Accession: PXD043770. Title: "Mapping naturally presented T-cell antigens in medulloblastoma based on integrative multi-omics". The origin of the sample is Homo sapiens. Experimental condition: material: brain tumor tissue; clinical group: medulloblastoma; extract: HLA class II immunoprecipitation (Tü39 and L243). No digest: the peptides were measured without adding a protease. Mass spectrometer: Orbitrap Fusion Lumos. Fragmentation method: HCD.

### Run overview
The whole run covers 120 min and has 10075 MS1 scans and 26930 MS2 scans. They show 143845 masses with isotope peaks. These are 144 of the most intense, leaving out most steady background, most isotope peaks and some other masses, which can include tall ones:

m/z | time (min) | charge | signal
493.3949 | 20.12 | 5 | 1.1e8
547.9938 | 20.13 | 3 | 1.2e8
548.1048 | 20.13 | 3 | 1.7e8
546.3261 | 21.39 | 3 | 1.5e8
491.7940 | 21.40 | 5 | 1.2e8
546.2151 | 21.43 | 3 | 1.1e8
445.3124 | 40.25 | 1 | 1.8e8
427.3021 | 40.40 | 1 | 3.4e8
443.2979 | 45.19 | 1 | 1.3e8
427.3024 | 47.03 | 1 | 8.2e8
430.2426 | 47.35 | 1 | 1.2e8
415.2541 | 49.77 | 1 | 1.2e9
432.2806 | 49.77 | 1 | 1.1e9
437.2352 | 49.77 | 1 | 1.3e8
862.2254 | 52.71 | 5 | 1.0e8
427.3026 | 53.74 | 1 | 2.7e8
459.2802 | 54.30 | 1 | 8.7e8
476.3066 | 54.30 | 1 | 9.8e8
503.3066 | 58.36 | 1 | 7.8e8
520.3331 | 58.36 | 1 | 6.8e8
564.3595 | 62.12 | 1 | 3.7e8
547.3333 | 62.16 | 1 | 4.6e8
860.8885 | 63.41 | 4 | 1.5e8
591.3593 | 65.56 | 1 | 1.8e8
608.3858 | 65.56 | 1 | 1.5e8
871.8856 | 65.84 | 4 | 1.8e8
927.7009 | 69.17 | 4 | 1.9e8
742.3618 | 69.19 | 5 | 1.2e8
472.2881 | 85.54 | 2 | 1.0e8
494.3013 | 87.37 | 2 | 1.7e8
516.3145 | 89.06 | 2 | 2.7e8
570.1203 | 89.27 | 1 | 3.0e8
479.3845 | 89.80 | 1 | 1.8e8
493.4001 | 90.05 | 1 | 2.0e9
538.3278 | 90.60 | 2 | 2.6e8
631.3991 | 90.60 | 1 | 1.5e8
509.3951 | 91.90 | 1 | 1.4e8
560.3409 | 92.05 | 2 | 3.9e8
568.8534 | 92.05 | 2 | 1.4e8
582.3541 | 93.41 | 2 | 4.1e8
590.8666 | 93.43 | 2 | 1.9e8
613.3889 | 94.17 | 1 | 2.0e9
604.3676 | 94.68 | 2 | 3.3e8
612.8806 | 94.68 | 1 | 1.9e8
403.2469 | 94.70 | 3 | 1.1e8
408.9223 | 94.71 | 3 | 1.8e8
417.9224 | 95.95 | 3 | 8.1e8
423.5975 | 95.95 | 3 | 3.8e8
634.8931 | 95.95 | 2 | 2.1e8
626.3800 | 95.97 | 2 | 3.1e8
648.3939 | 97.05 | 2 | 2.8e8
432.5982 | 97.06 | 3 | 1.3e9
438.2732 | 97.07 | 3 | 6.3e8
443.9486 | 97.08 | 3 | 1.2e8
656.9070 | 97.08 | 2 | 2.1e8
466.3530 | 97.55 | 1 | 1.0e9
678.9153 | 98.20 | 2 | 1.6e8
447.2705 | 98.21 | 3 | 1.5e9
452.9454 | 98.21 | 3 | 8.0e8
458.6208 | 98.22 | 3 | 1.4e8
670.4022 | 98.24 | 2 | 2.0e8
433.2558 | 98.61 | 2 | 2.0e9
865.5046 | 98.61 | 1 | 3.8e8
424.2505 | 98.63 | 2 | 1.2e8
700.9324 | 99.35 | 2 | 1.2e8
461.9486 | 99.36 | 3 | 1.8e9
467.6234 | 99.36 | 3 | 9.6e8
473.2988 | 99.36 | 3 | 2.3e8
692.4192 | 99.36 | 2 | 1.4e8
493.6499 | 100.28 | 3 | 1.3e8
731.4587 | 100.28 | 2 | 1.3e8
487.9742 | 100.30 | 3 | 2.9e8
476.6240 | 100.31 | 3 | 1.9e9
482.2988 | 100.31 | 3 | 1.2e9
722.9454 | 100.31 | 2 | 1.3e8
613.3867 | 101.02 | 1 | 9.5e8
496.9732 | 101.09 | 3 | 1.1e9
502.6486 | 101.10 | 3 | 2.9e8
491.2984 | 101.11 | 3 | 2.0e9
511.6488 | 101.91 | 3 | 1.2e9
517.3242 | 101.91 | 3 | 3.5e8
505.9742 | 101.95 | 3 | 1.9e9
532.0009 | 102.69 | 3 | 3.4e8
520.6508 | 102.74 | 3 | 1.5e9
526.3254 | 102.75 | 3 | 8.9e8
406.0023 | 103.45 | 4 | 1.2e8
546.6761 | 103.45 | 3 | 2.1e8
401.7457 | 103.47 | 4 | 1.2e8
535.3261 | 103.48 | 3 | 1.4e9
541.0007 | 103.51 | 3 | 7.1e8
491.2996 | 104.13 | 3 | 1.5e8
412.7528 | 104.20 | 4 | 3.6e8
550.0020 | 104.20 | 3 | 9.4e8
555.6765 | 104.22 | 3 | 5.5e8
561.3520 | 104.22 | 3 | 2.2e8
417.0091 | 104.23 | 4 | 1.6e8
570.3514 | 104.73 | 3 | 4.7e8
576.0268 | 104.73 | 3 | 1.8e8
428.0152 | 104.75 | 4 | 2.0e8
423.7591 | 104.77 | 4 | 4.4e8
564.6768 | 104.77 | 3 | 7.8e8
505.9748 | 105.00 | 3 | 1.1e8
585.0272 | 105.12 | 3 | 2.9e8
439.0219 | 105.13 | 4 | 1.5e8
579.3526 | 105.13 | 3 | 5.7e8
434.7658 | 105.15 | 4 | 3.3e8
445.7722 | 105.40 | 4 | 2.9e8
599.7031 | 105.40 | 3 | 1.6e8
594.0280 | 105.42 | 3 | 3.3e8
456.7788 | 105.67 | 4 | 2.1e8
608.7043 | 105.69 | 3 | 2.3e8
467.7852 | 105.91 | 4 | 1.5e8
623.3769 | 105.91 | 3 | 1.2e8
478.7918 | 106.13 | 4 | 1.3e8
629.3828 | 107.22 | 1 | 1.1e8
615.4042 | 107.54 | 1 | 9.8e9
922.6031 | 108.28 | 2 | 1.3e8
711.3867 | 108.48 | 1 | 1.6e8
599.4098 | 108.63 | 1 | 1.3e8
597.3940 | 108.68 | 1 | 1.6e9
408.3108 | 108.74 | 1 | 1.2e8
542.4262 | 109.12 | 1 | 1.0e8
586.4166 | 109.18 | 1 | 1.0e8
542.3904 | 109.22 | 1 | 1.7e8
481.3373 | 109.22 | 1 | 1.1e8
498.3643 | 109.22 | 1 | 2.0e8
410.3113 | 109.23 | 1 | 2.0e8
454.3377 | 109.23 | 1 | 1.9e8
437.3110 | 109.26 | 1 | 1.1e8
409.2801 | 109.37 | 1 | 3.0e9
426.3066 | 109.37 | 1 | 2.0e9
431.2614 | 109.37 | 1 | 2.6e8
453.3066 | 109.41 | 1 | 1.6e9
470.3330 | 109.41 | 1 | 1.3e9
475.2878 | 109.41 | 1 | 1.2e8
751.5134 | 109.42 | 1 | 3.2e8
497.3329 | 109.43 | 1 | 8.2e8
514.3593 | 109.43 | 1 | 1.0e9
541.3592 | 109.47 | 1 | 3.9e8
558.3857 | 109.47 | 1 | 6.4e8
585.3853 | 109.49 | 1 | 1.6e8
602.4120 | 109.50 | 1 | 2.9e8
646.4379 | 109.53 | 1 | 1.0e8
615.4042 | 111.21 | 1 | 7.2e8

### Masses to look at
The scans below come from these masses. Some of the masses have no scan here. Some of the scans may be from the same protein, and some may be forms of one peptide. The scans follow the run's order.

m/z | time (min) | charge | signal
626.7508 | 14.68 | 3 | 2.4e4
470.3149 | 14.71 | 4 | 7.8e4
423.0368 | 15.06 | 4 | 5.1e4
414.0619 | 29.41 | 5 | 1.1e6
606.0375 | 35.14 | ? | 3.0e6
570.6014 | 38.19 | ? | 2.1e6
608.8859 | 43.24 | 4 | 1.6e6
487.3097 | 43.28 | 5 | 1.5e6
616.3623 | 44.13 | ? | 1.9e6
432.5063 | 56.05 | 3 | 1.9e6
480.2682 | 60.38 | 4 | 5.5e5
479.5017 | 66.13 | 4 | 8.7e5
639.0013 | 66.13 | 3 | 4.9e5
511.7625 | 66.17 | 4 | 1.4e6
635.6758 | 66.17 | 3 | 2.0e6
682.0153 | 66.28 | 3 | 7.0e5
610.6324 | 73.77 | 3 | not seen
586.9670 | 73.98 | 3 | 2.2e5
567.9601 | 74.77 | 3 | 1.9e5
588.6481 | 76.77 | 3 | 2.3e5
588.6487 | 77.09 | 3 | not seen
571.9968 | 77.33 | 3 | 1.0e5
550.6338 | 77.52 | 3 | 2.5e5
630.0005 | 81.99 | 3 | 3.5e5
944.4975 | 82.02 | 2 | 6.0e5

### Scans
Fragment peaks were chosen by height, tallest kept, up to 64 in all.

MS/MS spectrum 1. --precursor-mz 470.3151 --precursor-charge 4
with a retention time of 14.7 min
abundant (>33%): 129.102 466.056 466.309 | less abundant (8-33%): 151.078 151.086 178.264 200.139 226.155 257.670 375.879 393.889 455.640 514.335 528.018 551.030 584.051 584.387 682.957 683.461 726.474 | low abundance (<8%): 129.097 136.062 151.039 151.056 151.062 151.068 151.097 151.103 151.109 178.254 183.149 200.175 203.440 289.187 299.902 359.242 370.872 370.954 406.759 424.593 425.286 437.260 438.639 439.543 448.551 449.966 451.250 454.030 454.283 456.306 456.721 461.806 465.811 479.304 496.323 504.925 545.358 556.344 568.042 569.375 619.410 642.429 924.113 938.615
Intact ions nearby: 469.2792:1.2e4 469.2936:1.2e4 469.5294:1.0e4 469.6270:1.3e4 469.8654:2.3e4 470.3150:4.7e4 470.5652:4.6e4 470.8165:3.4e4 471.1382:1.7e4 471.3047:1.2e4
Candidate sequences:
* KVAKSPKKAKVAKPKKAA: 90%
Fragment assignments: a2 = 200.175; b5^2 = 257.670; y3 = 289.187; b8-H2O^2 = 425.286; b13^3 = 455.640; prec-H2O^4 = 465.811; prec-NH3^4 = 466.056; prec-NH3^4+i = 466.309; b5-H2O = 496.323; b5 = 514.335; y16^3 = 551.030; y17^3 = 584.051; y17^3+i = 584.387; y6 = 642.429; b13^2 = 682.957; b13^2+i = 683.461; y14^2 = 726.474; b9 = 938.615

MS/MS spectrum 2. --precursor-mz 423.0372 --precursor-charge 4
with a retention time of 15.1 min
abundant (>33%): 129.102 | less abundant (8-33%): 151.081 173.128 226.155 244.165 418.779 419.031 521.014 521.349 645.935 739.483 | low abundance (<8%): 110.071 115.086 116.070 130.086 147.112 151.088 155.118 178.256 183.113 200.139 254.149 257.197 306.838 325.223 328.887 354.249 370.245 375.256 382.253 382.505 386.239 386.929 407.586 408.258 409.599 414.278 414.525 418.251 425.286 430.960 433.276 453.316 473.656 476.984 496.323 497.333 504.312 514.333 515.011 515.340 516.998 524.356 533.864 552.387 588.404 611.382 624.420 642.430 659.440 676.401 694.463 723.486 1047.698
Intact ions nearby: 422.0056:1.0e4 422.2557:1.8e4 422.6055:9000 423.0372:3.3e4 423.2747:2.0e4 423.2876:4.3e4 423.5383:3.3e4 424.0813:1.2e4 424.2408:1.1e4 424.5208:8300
Candidate sequences:
* KAAKPKVVKPKKAAPK: 99%
Fragment assignments: y1-H2O = 129.102; y1-NH3 = 130.086; y1 = 147.112; b2-NH3 = 183.113; b2 = 200.139; y2-H2O = 226.155; y2 = 244.165; b3-NH3 = 254.149; int PKV = 325.223; int KPK = 354.249; y7^2 = 370.245; y4 = 386.239; prec-NH3^4 = 418.779; prec-NH3^4+i = 419.031; int AKPK = 425.286; y12^3 = 430.960; int KPKV = 453.316; y13^3 = 473.656; b5 = 496.323; y14^3 = 497.333; y5 = 514.333; b15^3 = 515.011; y15^3 = 521.014; y15^3+i = 521.349; b10^2 = 524.356; int PKVVK = 552.387; b11^2 = 588.404; b6 = 624.420; y6 = 642.430; y12^2 = 645.935; b7 = 723.486; y7 = 739.483; b10 = 1047.698

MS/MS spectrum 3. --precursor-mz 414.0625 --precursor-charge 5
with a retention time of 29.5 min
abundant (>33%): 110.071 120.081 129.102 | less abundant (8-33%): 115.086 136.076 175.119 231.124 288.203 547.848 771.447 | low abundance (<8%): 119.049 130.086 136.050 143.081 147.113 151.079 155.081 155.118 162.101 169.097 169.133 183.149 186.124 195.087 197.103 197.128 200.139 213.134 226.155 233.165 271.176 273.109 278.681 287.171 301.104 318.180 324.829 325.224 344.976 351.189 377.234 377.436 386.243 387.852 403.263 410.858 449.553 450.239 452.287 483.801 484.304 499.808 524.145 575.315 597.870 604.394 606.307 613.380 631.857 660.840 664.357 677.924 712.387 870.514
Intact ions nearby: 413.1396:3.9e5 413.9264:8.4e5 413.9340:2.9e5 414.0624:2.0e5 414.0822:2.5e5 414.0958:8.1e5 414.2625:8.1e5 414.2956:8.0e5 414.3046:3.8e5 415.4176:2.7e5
Candidate sequences:
* DKRALKFIKKRVGTHIR: 90%
Fragment assignments: immonium H = 110.071; immonium F = 120.081; y1 = 175.119; y3^2 = 213.134; y2-NH3 = 271.176; y2 = 288.203; y10^3 = 403.263; y11^3 = 452.287; y8^2 = 483.801; y8^2+i = 484.304; y9^2 = 547.848; y10^2 = 604.394; y11^2 = 677.924

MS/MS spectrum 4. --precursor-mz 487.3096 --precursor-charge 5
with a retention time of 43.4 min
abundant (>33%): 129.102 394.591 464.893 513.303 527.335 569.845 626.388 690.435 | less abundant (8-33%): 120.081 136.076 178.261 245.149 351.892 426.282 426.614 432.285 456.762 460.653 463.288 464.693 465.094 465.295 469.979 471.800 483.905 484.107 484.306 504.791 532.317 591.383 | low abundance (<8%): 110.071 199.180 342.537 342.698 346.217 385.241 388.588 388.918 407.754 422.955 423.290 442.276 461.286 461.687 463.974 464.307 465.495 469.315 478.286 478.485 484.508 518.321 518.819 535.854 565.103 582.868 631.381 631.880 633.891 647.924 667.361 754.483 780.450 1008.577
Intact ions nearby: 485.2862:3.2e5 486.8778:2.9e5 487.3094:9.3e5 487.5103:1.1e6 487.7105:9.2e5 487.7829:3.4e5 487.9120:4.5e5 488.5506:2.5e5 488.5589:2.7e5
Candidate sequences:
* SRAVRNLKKKLLPWQRRGLL: 90%
Fragment assignments: y8^3 = 342.537; b6^2 = 342.698; b9^3 = 351.892; b10^3 = 394.591; b11^3 = 432.285; b8^2 = 463.288; b12^3 = 469.979; prec-NH3^5 = 483.905; prec-NH3^5+i = 484.107; prec-NH3^5+2i = 484.306; prec-NH3^5+3i = 484.508; y8-NH3^2 = 504.791; y8^2 = 513.303; b9-NH3^2 = 518.819; b9^2 = 527.335; y9^2 = 569.845; b10-NH3^2 = 582.868; b10^2 = 591.383; y10^2 = 626.388; b11^2 = 647.924; b6-NH3 = 667.361; y11^2 = 690.435; y12^2 = 754.483; b7-NH3 = 780.450; y8-NH3 = 1008.577

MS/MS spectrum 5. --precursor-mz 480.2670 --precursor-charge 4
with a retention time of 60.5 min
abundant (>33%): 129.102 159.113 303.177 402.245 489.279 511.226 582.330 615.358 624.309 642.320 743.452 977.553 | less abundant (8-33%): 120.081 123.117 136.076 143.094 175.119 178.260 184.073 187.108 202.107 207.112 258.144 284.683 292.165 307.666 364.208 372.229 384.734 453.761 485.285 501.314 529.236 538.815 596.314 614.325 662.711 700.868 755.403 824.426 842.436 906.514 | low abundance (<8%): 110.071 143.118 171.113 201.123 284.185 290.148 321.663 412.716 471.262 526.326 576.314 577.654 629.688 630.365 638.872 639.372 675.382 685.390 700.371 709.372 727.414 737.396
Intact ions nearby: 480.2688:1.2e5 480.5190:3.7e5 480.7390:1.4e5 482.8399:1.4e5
Candidate sequences:
* EERNLLSVAYKNVVGAR: 99%
Fragment assignments: immonium Y = 136.076; int VA-CO = 143.118; int SV-CO = 159.113; int VA = 171.113; y1 = 175.119; int SV = 187.108; int LS = 201.123; int SVA = 258.144; int YK = 292.165; y3 = 303.177; b5^2 = 321.663; y7^2 = 372.229; y4 = 402.245; b7-H2O^2 = 412.716; y8^2 = 453.761; y9^2 = 489.279; y5 = 501.314; b4-H2O = 511.226; b4 = 529.236; y10^2 = 538.815; y11^2 = 582.330; a5 = 614.325; y6 = 615.358; b5-H2O = 624.309; y12^2 = 638.872; y12^2+i = 639.372; b5 = 642.320; b12-H2O^2 = 700.371; b12-NH3^2 = 700.868; b12^2 = 709.372; a6 = 727.414; b6-H2O = 737.396; y7 = 743.452; b6 = 755.403; b7-H2O = 824.426; b7 = 842.436; y8 = 906.514; y9 = 977.553

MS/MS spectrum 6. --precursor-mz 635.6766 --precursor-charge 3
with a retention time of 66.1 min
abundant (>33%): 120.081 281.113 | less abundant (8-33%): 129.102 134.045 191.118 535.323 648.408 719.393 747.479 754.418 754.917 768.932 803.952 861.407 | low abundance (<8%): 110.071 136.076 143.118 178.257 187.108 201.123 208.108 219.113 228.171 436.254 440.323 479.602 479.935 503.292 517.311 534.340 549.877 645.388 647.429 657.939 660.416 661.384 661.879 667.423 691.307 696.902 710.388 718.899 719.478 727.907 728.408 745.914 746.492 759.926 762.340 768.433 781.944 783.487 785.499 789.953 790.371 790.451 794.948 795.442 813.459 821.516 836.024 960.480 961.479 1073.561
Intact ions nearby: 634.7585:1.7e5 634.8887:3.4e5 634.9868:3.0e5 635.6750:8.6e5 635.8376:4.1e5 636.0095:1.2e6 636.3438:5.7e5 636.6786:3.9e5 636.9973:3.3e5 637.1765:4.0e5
Candidate sequences:
* QPVKVLVGKNFEDVAFD: 90%
Fragment assignments: immonium F = 120.081; y1 = 134.045; int AF-CO = 191.118; b2-H2O = 208.108; int AF = 219.113; int VK = 228.171; y2 = 281.113; b4-NH3 = 436.254; int VKVL = 440.323; b5-H2O = 534.340; b5-NH3 = 535.323; b6-H2O = 647.429; b6-NH3 = 648.408; b12-H2O^2 = 661.384; b12-NH3^2 = 661.879; b13-H2O^2 = 718.899; b13-NH3^2 = 719.393; b13^2 = 727.907; b13^2+i = 728.408; b7-H2O = 746.492; b7-NH3 = 747.479; b14-H2O^2 = 768.433; b14-NH3^2 = 768.932; b15-H2O^2 = 803.952; b8 = 821.516

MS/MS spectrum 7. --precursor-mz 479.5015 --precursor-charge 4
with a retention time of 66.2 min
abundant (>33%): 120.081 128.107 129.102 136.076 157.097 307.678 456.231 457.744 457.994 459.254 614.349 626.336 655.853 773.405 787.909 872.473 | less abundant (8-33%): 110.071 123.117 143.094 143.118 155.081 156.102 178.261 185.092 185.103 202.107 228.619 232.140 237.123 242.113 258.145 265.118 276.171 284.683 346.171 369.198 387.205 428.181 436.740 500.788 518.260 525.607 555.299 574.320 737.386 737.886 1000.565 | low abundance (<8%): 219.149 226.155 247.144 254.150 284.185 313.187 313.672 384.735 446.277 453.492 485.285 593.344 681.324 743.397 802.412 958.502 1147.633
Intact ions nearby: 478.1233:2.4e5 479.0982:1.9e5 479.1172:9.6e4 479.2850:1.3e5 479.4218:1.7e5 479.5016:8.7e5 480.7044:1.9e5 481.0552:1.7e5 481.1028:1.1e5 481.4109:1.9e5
Candidate sequences:
* SPGVTYYFKVFAVSHGR: 99%
Fragment assignments: immonium H = 110.071; immonium F = 120.081; immonium Y = 136.076; int PG = 155.081; a2 = 157.097; b2 = 185.092; y3^2 = 185.103; int VF-CO = 219.149; y4^2 = 228.619; y2 = 232.140; int TY-CO = 237.123; b3 = 242.113; int VF = 247.144; int PGV = 254.150; int GVT = 258.145; int TY = 265.118; int FK = 276.171; y6^2 = 313.672; y3 = 369.198; y7^2 = 387.205; int TYY = 428.181; y8^2 = 436.740; int KVFA = 446.277; y4 = 456.231; y16^4 = 457.744; y16^4+i = 457.994; y9^2 = 500.788; int PGVTY = 518.260; y13^3 = 525.607; y5 = 555.299; y10^2 = 574.320; y6 = 626.336; y11^2 = 655.853; int PGVTYY = 681.324; y12^2 = 737.386; y12^2+i = 737.886; y7 = 773.405; y13^2 = 787.909; y8 = 872.473; y9 = 1000.565; y10 = 1147.633

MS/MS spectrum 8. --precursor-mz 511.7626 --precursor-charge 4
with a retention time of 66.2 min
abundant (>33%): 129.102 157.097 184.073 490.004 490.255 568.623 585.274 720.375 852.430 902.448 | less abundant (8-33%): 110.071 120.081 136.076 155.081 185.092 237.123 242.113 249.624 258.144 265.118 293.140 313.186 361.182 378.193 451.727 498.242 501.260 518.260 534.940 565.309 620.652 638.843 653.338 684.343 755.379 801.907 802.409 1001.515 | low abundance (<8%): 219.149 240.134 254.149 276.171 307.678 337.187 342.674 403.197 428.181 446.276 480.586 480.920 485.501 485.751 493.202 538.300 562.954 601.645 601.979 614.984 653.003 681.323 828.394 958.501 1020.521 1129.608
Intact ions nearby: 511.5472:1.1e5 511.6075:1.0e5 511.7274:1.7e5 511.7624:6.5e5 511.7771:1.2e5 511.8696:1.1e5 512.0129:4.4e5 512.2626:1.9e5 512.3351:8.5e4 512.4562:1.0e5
Relative to scan 7, the neutral mass is about 129.04 Da heavier. The peaks in common include scan 7's b2 and b3. Moved by the same mass, divided by the ion's charge: scan 7's y2 to 361.182 (y3 here), y3 to 498.242 (y4 here), y3^2 to 249.624 (y4^2 here), y4 to 585.274 (y5 here), y4^2 to 293.140 (y5^2 here).
Candidate sequences:
* SPGVTYYFKVFAVSHGRE: 99%
Fragment assignments: immonium H = 110.071; immonium F = 120.081; immonium Y = 136.076; int PG = 155.081; a2 = 157.097; b2 = 185.092; int TY-CO = 237.123; int GVT-H2O = 240.134; b3 = 242.113; y4^2 = 249.624; int PGV = 254.149; int GVT = 258.144; int TY = 265.118; int FK = 276.171; y5^2 = 293.140; y6^2 = 342.674; y3 = 361.182; y7^2 = 378.193; int TYY = 428.181; int KVFA = 446.276; y8^2 = 451.727; y12^3 = 480.586; y12^3+i = 480.920; y17^4 = 490.004; y17^4+i = 490.255; y4 = 498.242; y9^2 = 501.260; int PGVTY = 518.260; y13^3 = 534.940; int YFKV = 538.300; y10^2 = 565.309; y14^3 = 568.623; y5 = 585.274; y15^3 = 601.645; y15^3+i = 601.979; y16^3 = 620.652; y11^2 = 638.843; y17^3 = 653.003; y17^3+i = 653.338; int PGVTYY = 681.323; y6 = 684.343; y12^2 = 720.375; y7 = 755.379; y13^2 = 801.907; y13^2+i = 802.409; y14^2 = 852.430; y8 = 902.448; y9 = 1001.515; y10 = 1129.608

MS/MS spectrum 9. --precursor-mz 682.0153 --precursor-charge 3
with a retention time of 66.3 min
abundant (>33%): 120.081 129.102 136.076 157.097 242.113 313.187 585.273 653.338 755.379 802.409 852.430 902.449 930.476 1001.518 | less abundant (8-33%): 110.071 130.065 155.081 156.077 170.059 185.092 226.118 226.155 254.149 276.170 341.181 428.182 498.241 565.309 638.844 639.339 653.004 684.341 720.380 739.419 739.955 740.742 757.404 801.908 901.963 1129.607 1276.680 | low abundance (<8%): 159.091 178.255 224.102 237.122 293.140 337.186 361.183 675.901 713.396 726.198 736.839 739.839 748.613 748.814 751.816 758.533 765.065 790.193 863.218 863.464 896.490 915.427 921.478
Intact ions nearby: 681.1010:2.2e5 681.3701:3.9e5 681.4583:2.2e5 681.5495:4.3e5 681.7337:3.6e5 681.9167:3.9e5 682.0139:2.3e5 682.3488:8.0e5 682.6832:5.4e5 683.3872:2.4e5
The same neutral mass as scan 8, in a different charge state and at about the same time. The peaks in common include that scan's y9, y10, y10^2, y11^2, y12^2, y13^2, y14^2 and y17^3.
Candidate sequences:
* SPGVTYYFKVFAVSHGRE: 99%
Fragment assignments: immonium H = 110.071; immonium F = 120.081; immonium Y = 136.076; int PG = 155.081; a2 = 157.097; b2 = 185.092; b3-H2O = 224.102; b3 = 242.113; int PGV = 254.149; int FK = 276.170; y5^2 = 293.140; a4 = 313.187; b4 = 341.181; y3 = 361.183; int TYY = 428.182; y4 = 498.241; y10^2 = 565.309; y5 = 585.273; y11^2 = 638.844; y17^3 = 653.004; y17^3+i = 653.338; y6 = 684.341; y12^2 = 720.380; y7 = 755.379; y13^2 = 801.908; y14^2 = 852.430; y15^2 = 901.963; y8 = 902.449; b8 = 915.427; y16-H2O^2 = 921.478; y16^2 = 930.476; y9 = 1001.518; y10 = 1129.607; y11 = 1276.680

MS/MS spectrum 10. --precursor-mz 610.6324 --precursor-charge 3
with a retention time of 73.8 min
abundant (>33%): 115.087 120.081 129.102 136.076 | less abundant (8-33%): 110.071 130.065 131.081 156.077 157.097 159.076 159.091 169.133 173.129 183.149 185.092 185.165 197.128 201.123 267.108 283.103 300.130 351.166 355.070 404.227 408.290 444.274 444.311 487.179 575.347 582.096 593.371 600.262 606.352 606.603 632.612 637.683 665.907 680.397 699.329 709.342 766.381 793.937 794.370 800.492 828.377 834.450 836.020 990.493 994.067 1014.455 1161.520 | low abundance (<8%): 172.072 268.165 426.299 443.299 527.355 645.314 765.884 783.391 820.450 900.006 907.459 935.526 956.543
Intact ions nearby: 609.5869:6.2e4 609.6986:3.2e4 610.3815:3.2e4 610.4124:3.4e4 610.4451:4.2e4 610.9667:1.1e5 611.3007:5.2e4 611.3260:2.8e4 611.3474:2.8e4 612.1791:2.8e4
Candidate sequences:
* GNQIGAKFWEVISDEH: 99%
Fragment assignments: immonium H = 110.071; immonium F = 120.081; y1 = 156.077; immonium W = 159.091; b2 = 172.072; y2-H2O = 267.108; b3-NH3 = 283.103; b3 = 300.130; int GAKF = 404.227; y4 = 487.179; y5 = 600.262; y10^2 = 645.314; y6 = 699.329; y12^2 = 709.342; y13^2 = 765.884; y13^2+i = 766.381; y7 = 828.377; y8 = 1014.455; y9 = 1161.520

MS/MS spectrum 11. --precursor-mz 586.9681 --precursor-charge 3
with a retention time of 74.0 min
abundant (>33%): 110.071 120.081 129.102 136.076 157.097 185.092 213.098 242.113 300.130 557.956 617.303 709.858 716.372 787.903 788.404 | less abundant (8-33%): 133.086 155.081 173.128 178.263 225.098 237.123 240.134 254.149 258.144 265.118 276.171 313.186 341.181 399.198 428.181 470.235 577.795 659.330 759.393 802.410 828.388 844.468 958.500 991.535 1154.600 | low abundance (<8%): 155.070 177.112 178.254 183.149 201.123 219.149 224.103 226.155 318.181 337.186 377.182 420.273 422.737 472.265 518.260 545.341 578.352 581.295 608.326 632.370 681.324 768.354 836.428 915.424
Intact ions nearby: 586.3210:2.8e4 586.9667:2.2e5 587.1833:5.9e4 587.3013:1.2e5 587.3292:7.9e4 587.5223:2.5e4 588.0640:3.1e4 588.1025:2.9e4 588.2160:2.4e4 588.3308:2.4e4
Against scan 7, this peptide measures about 156.09 Da lighter. Shared peaks include that scan's b2 and b3. Shifted by that mass: scan 7's y3 to 213.098 (y2 here), y4 to 300.130 (y3 here), y5 to 399.198 (y4 here), y6 to 470.235 (y5 here), y7 to 617.303 (y6 here).
Candidate sequences:
* SPGVTYYFKVFAVSHG: 99%
Fragment assignments: immonium H = 110.071; immonium F = 120.081; immonium Y = 136.076; int PG = 155.081; a2 = 157.097; int VT-CO = 173.128; b2 = 185.092; int VT = 201.123; y2 = 213.098; b3-H2O = 224.103; int SH = 225.098; int TY-CO = 237.123; int GVT-H2O = 240.134; b3 = 242.113; int PGV = 254.149; int GVT = 258.144; int TY = 265.118; int FK = 276.171; y3 = 300.130; a4 = 313.186; int VFA = 318.181; b4 = 341.181; y4 = 399.198; y8^2 = 422.737; int TYY = 428.181; y5 = 470.235; int PGVTY = 518.260; y15^3 = 557.956; prec-NH3^3 = 581.295; y6 = 617.303; y11^2 = 659.330; int PGVTYY = 681.324; y12^2 = 709.858; y7 = 716.372; y13^2 = 759.393; b7 = 768.354; y14^2 = 787.903; y14^2+i = 788.404; y15^2 = 836.428; y8 = 844.468; b8 = 915.424; y9 = 991.535; y10 = 1154.600

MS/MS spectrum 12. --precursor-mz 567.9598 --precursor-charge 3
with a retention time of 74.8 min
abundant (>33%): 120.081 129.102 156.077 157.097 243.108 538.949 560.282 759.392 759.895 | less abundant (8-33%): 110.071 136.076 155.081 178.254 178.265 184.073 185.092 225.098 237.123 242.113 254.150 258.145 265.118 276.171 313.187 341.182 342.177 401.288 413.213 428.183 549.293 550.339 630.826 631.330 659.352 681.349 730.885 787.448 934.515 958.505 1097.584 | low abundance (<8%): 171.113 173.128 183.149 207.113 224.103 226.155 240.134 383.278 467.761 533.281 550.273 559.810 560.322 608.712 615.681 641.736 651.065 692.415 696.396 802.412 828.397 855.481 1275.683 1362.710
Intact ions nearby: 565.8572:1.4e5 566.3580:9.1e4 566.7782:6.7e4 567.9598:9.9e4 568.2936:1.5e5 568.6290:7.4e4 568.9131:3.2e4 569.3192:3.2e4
Against scan 11, the neutral mass is about 57.02 Da lighter. Recurring here: scan 11's b2, b3 and b4. Shifted by that mass: that scan's y2 to 156.077 (y1 here), y3 to 243.108 (y2 here), y4 to 342.177 (y3 here), y5 to 413.213 (y4 here), y6 to 560.282 (y5 here).
Candidate sequences:
* SPGVTYYFKVFAVSH: 99%
Fragment assignments: immonium H = 110.071; immonium F = 120.081; immonium Y = 136.076; int PG = 155.081; y1 = 156.077; a2 = 157.097; int AV = 171.113; b2 = 185.092; y4^2 = 207.113; b3-H2O = 224.103; y2-H2O = 225.098; int TY-CO = 237.123; int GVT-H2O = 240.134; b3 = 242.113; y2 = 243.108; int PGV = 254.150; int GVT = 258.145; int TY = 265.118; int FK = 276.171; a4 = 313.187; b4 = 341.182; y3 = 342.177; y4 = 413.213; int TYY = 428.183; y8^2 = 467.761; y14^3 = 538.949; y9^2 = 549.293; y5 = 560.282; y10^2 = 630.826; y10^2+i = 631.330; y6 = 659.352; y11^2 = 681.349; y12^2 = 730.885; y13^2 = 759.392; y13^2+i = 759.895; y7 = 787.448; y8 = 934.515; y9 = 1097.584

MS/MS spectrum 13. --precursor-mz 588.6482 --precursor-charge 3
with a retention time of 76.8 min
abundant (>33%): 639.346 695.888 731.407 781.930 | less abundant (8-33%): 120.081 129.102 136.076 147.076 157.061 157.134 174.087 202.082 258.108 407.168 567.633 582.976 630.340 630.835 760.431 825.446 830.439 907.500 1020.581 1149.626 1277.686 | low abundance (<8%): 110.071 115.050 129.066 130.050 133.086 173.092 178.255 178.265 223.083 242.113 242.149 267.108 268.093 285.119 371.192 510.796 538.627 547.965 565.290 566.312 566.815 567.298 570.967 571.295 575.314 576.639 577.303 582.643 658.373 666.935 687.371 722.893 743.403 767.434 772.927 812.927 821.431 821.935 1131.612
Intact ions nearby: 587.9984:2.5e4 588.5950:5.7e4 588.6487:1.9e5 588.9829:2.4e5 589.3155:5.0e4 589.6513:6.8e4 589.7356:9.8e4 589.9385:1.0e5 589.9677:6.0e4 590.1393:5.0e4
Candidate sequences:
* NSTAIQELFKRISEQ: 99%
Fragment assignments: immonium F = 120.081; y1-H2O = 129.066; y1-NH3 = 130.050; y1 = 147.076; int TA = 173.092; a2 = 174.087; b2 = 202.082; int IQ = 242.149; y2-H2O = 258.108; b3-H2O = 285.119; int IQE = 371.192; y8^2 = 510.796; y9-H2O^2 = 566.312; y9-H2O^2+i = 566.815; y9^2 = 575.314; prec-H2O^3 = 582.643; prec-NH3^3 = 582.976; y10-H2O^2 = 630.340; y10-NH3^2 = 630.835; y10^2 = 639.346; y11-NH3^2 = 687.371; y11^2 = 695.888; y12-NH3^2 = 722.893; y12^2 = 731.407; y6-NH3 = 743.403; y6 = 760.431; y13-H2O^2 = 772.927; y13^2 = 781.930; y14^2 = 825.446; y7 = 907.500; y8 = 1020.581; y9-H2O = 1131.612; y9 = 1149.626; y10 = 1277.686

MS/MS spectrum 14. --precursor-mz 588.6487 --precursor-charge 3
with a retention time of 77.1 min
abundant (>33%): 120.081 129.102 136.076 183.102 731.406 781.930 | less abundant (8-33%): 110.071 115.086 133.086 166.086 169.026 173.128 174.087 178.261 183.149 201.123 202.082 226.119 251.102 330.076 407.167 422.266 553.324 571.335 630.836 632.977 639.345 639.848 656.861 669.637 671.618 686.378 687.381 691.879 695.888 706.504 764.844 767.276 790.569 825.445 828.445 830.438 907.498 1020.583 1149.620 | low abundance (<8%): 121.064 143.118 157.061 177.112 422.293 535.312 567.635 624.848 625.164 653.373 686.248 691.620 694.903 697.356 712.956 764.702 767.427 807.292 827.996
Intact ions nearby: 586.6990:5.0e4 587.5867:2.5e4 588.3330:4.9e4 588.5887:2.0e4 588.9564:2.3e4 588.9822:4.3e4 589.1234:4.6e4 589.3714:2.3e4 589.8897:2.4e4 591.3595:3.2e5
Same precursor as scan 13 and at about the same time. The peaks in common include scan 13's y7, y8, y9, y10^2, y11^2, y12^2, y13^2 and y14^2.
Candidate sequences:
* NSTAIQELFKRISEQ: 99%
Fragment assignments: immonium F = 120.081; a2 = 174.087; b2 = 202.082; y10-NH3^2 = 630.836; y10^2 = 639.345; y10^2+i = 639.848; y11^2 = 695.888; y12^2 = 731.406; y13^2 = 781.930; y14^2 = 825.445; y7 = 907.498; y8 = 1020.583; y9 = 1149.620

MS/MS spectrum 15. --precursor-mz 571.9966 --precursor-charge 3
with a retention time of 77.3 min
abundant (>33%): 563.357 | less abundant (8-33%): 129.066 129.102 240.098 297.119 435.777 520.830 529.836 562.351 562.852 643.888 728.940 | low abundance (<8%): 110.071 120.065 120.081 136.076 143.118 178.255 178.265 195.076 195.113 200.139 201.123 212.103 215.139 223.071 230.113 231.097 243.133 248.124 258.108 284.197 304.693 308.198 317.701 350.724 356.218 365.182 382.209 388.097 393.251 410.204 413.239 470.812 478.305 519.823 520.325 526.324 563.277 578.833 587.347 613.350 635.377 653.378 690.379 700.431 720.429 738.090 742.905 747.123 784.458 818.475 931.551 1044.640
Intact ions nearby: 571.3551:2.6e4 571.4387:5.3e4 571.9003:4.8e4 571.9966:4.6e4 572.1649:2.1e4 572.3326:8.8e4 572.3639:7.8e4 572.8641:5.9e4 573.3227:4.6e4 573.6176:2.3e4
Candidate sequences:
* EQGLIEILKKVSQQT: 99%
Fragment assignments: y1 = 120.065; a2 = 230.113; y2-NH3 = 231.097; b2-H2O = 240.098; y2 = 248.124; b2 = 258.108; int GLI = 284.197; b3-H2O = 297.119; int LIE = 356.218; b4-H2O = 410.204; int GLIE = 413.239; y10-NH3^2 = 578.833; y10^2 = 587.347; y11-NH3^2 = 635.377; y11^2 = 643.888; y6 = 690.379; y12^2 = 700.431; y13-NH3^2 = 720.429; y13^2 = 728.940; y14-NH3^2 = 784.458; y7 = 818.475; y8 = 931.551; y9 = 1044.640

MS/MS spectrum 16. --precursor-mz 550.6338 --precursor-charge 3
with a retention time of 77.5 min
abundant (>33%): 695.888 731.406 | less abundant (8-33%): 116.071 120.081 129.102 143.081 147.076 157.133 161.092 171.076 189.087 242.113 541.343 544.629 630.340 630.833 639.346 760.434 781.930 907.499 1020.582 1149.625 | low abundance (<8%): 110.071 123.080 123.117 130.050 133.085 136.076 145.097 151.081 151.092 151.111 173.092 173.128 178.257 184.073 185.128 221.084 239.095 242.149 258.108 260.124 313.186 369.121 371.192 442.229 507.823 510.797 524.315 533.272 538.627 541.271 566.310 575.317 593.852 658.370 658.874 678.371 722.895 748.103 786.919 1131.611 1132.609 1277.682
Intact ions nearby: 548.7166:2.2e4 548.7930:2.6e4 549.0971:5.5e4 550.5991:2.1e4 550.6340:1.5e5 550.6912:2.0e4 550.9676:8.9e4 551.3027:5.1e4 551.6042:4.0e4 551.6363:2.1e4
Compared with scan 13, the neutral mass is about 114.04 Da lighter. The peaks in common include that scan's y8^2, y9, y9^2, y10, y10^2, y11^2, y12^2 and y13^2.
Candidate sequences:
* STAIQELFKRISEQ: 99%
Fragment assignments: immonium F = 120.081; y1-NH3 = 130.050; int TA-CO = 145.097; y1 = 147.076; int AI-CO = 157.133; a2 = 161.092; b2-H2O = 171.076; int TA = 173.092; int AI = 185.128; b2 = 189.087; b3-H2O = 242.113; int IQ = 242.149; y2-H2O = 258.108; b3 = 260.124; int AIQ = 313.186; int IQE = 371.192; int AIQE = 442.229; y8^2 = 510.797; prec-H2O^3 = 544.629; y9-H2O^2 = 566.310; y9^2 = 575.317; y10-H2O^2 = 630.340; y10-NH3^2 = 630.833; y10^2 = 639.346; y11^2 = 695.888; y12-NH3^2 = 722.895; y12^2 = 731.406; y6 = 760.434; y13^2 = 781.930; y7 = 907.499; y8 = 1020.582; y9-H2O = 1131.611; y9-NH3 = 1132.609; y9 = 1149.625; y10 = 1277.682

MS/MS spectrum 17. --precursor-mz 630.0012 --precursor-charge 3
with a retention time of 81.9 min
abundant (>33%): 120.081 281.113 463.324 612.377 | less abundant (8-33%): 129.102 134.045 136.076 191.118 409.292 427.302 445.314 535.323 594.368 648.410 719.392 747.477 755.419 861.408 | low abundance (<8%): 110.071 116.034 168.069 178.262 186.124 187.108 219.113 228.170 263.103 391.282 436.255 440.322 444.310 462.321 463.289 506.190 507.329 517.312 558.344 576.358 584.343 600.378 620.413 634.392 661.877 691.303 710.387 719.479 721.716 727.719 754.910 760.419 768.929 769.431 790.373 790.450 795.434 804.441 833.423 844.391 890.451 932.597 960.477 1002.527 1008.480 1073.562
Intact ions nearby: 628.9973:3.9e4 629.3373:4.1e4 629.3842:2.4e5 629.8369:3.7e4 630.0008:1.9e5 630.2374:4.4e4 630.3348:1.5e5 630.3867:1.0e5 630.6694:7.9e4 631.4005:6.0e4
Relative to scan 6, this peptide measures about 17.03 Da lighter. Recurring here: scan 6's y1 and y2. Shifted by that mass, divided by the ion's charge: that scan's b13^2 to 719.392.
Candidate sequences:
* [Gln->pyro-Glu]-QPVKVLVGKNFEDVAFD: 99%
Fragment assignments: y1-H2O = 116.034; immonium F = 120.081; y1 = 134.045; int GK = 186.124; int AF-CO = 191.118; int AF = 219.113; int VK = 228.170; y2-H2O = 263.103; y2 = 281.113; b4 = 436.255; int VKVL = 440.322; int NFED = 506.190; a5 = 507.329; b5-H2O = 517.312; b5 = 535.323; a6 = 620.413; b6 = 648.410; b12^2 = 661.877; b13-H2O^2 = 710.387; b13^2 = 719.392; a7 = 719.479; b7 = 747.477; b14-NH3^2 = 760.419; b14^2 = 768.929; b14^2+i = 769.431; b15-H2O^2 = 795.434; b15^2 = 804.441; b9 = 932.597

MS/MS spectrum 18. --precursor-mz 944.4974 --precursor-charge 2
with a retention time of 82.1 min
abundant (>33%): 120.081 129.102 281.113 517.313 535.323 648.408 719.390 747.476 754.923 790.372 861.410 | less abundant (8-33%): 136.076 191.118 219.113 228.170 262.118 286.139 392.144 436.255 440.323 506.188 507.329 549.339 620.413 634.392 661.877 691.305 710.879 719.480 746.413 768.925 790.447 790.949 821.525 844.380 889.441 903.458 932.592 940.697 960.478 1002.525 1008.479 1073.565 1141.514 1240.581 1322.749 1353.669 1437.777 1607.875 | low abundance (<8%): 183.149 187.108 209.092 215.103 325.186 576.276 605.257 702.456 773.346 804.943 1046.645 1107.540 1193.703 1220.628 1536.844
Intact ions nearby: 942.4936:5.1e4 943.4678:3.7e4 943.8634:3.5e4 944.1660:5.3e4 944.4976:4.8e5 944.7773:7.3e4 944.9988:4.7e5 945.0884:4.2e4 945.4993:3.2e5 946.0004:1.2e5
Same neutral mass as scan 17, at another charge and at about the same time. The peaks in common include scan 17's b5, b6, b7, b9, b12^2, b13^2, b14^2 and y2.
Candidate sequences:
* [Gln->pyro-Glu]-QPVKVLVGKNFEDVAFD: 99%
Fragment assignments: immonium F = 120.081; int DV-CO = 187.108; int AF-CO = 191.118; b2 = 209.092; int DV = 215.103; int AF = 219.113; int VK = 228.170; int NF = 262.118; y2 = 281.113; int DVA = 286.139; int FED = 392.144; b4 = 436.255; int VKVL = 440.323; int NFED = 506.188; a5 = 507.329; b5-H2O = 517.313; b5 = 535.323; a6 = 620.413; b6 = 648.408; b12^2 = 661.877; b13-NH3^2 = 710.879; b13^2 = 719.390; a7 = 719.480; b7 = 747.476; b14^2 = 768.925; b9 = 932.592; b10 = 1046.645; y10 = 1141.514; b11 = 1193.703; y11 = 1240.581; b12 = 1322.749; y12 = 1353.669; b13 = 1437.777; b14 = 1536.844; b15 = 1607.875

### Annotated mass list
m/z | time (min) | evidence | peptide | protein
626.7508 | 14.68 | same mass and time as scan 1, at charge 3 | KVAKSPKKAKVAKPKKAA | H1-2
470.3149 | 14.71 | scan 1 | KVAKSPKKAKVAKPKKAA | H1-2
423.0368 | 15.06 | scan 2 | KAAKPKVVKPKKAAPK | H1-2
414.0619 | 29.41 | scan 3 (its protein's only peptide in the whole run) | DKRALKFIKKRVGTHIR | RPL36 (rests on one peptide)
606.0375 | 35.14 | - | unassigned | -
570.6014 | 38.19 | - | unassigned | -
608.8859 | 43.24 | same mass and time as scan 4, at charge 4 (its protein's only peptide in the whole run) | SRAVRNLKKKLLPWQRRGLL | SUGP2 (rests on one peptide)
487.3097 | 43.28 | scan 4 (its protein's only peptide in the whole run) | SRAVRNLKKKLLPWQRRGLL | SUGP2 (rests on one peptide)
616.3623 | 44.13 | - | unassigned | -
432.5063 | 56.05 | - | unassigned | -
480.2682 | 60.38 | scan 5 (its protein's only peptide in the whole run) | EERNLLSVAYKNVVGAR | YWHAG (or a close relative) (rests on one peptide)
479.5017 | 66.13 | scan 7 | SPGVTYYFKVFAVSHGR | FN1
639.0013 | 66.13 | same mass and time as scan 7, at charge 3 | SPGVTYYFKVFAVSHGR | FN1
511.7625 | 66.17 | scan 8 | SPGVTYYFKVFAVSHGRE | FN1
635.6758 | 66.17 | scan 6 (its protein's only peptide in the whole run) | QPVKVLVGKNFEDVAFD | P4HB (rests on one peptide)
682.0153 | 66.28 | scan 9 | SPGVTYYFKVFAVSHGRE | FN1
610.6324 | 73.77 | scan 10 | GNQIGAKFWEVISDEH | TUBB (or a close relative)
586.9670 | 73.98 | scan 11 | SPGVTYYFKVFAVSHG | FN1
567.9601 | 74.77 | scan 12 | SPGVTYYFKVFAVSH | FN1
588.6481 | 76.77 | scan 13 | NSTAIQELFKRISEQ | TUBB (or a close relative)
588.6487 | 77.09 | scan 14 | NSTAIQELFKRISEQ | TUBB (or a close relative)
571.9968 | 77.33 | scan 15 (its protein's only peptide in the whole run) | EQGLIEILKKVSQQT | PDCD5 (rests on one peptide)
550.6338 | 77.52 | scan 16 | STAIQELFKRISEQ | TUBB (or a close relative)
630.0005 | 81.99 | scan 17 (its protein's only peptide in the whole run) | [Gln->pyro-Glu]-QPVKVLVGKNFEDVAFD | P4HB (rests on one peptide)
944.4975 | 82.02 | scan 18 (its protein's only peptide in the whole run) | [Gln->pyro-Glu]-QPVKVLVGKNFEDVAFD | P4HB (rests on one peptide)

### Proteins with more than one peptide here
- Scans 1 and 2: 2 peptides of Histone H1.2 (H1-2, P16403). These scans cover residues 169-186 and 196-211 of its 213 residues.
- Scans 7, 8, 9, 11 and 12: 4 peptides of Fibronectin (FN1, P02751). These scans cover residues 968-985 of its 2477 residues.
- Scans 10, 13, 14 and 16: 3 peptides of Tubulin beta chain (TUBB, P07437). These scans cover residues 13-28 and 370-384 of its 444 residues. Each could also come from a close relative.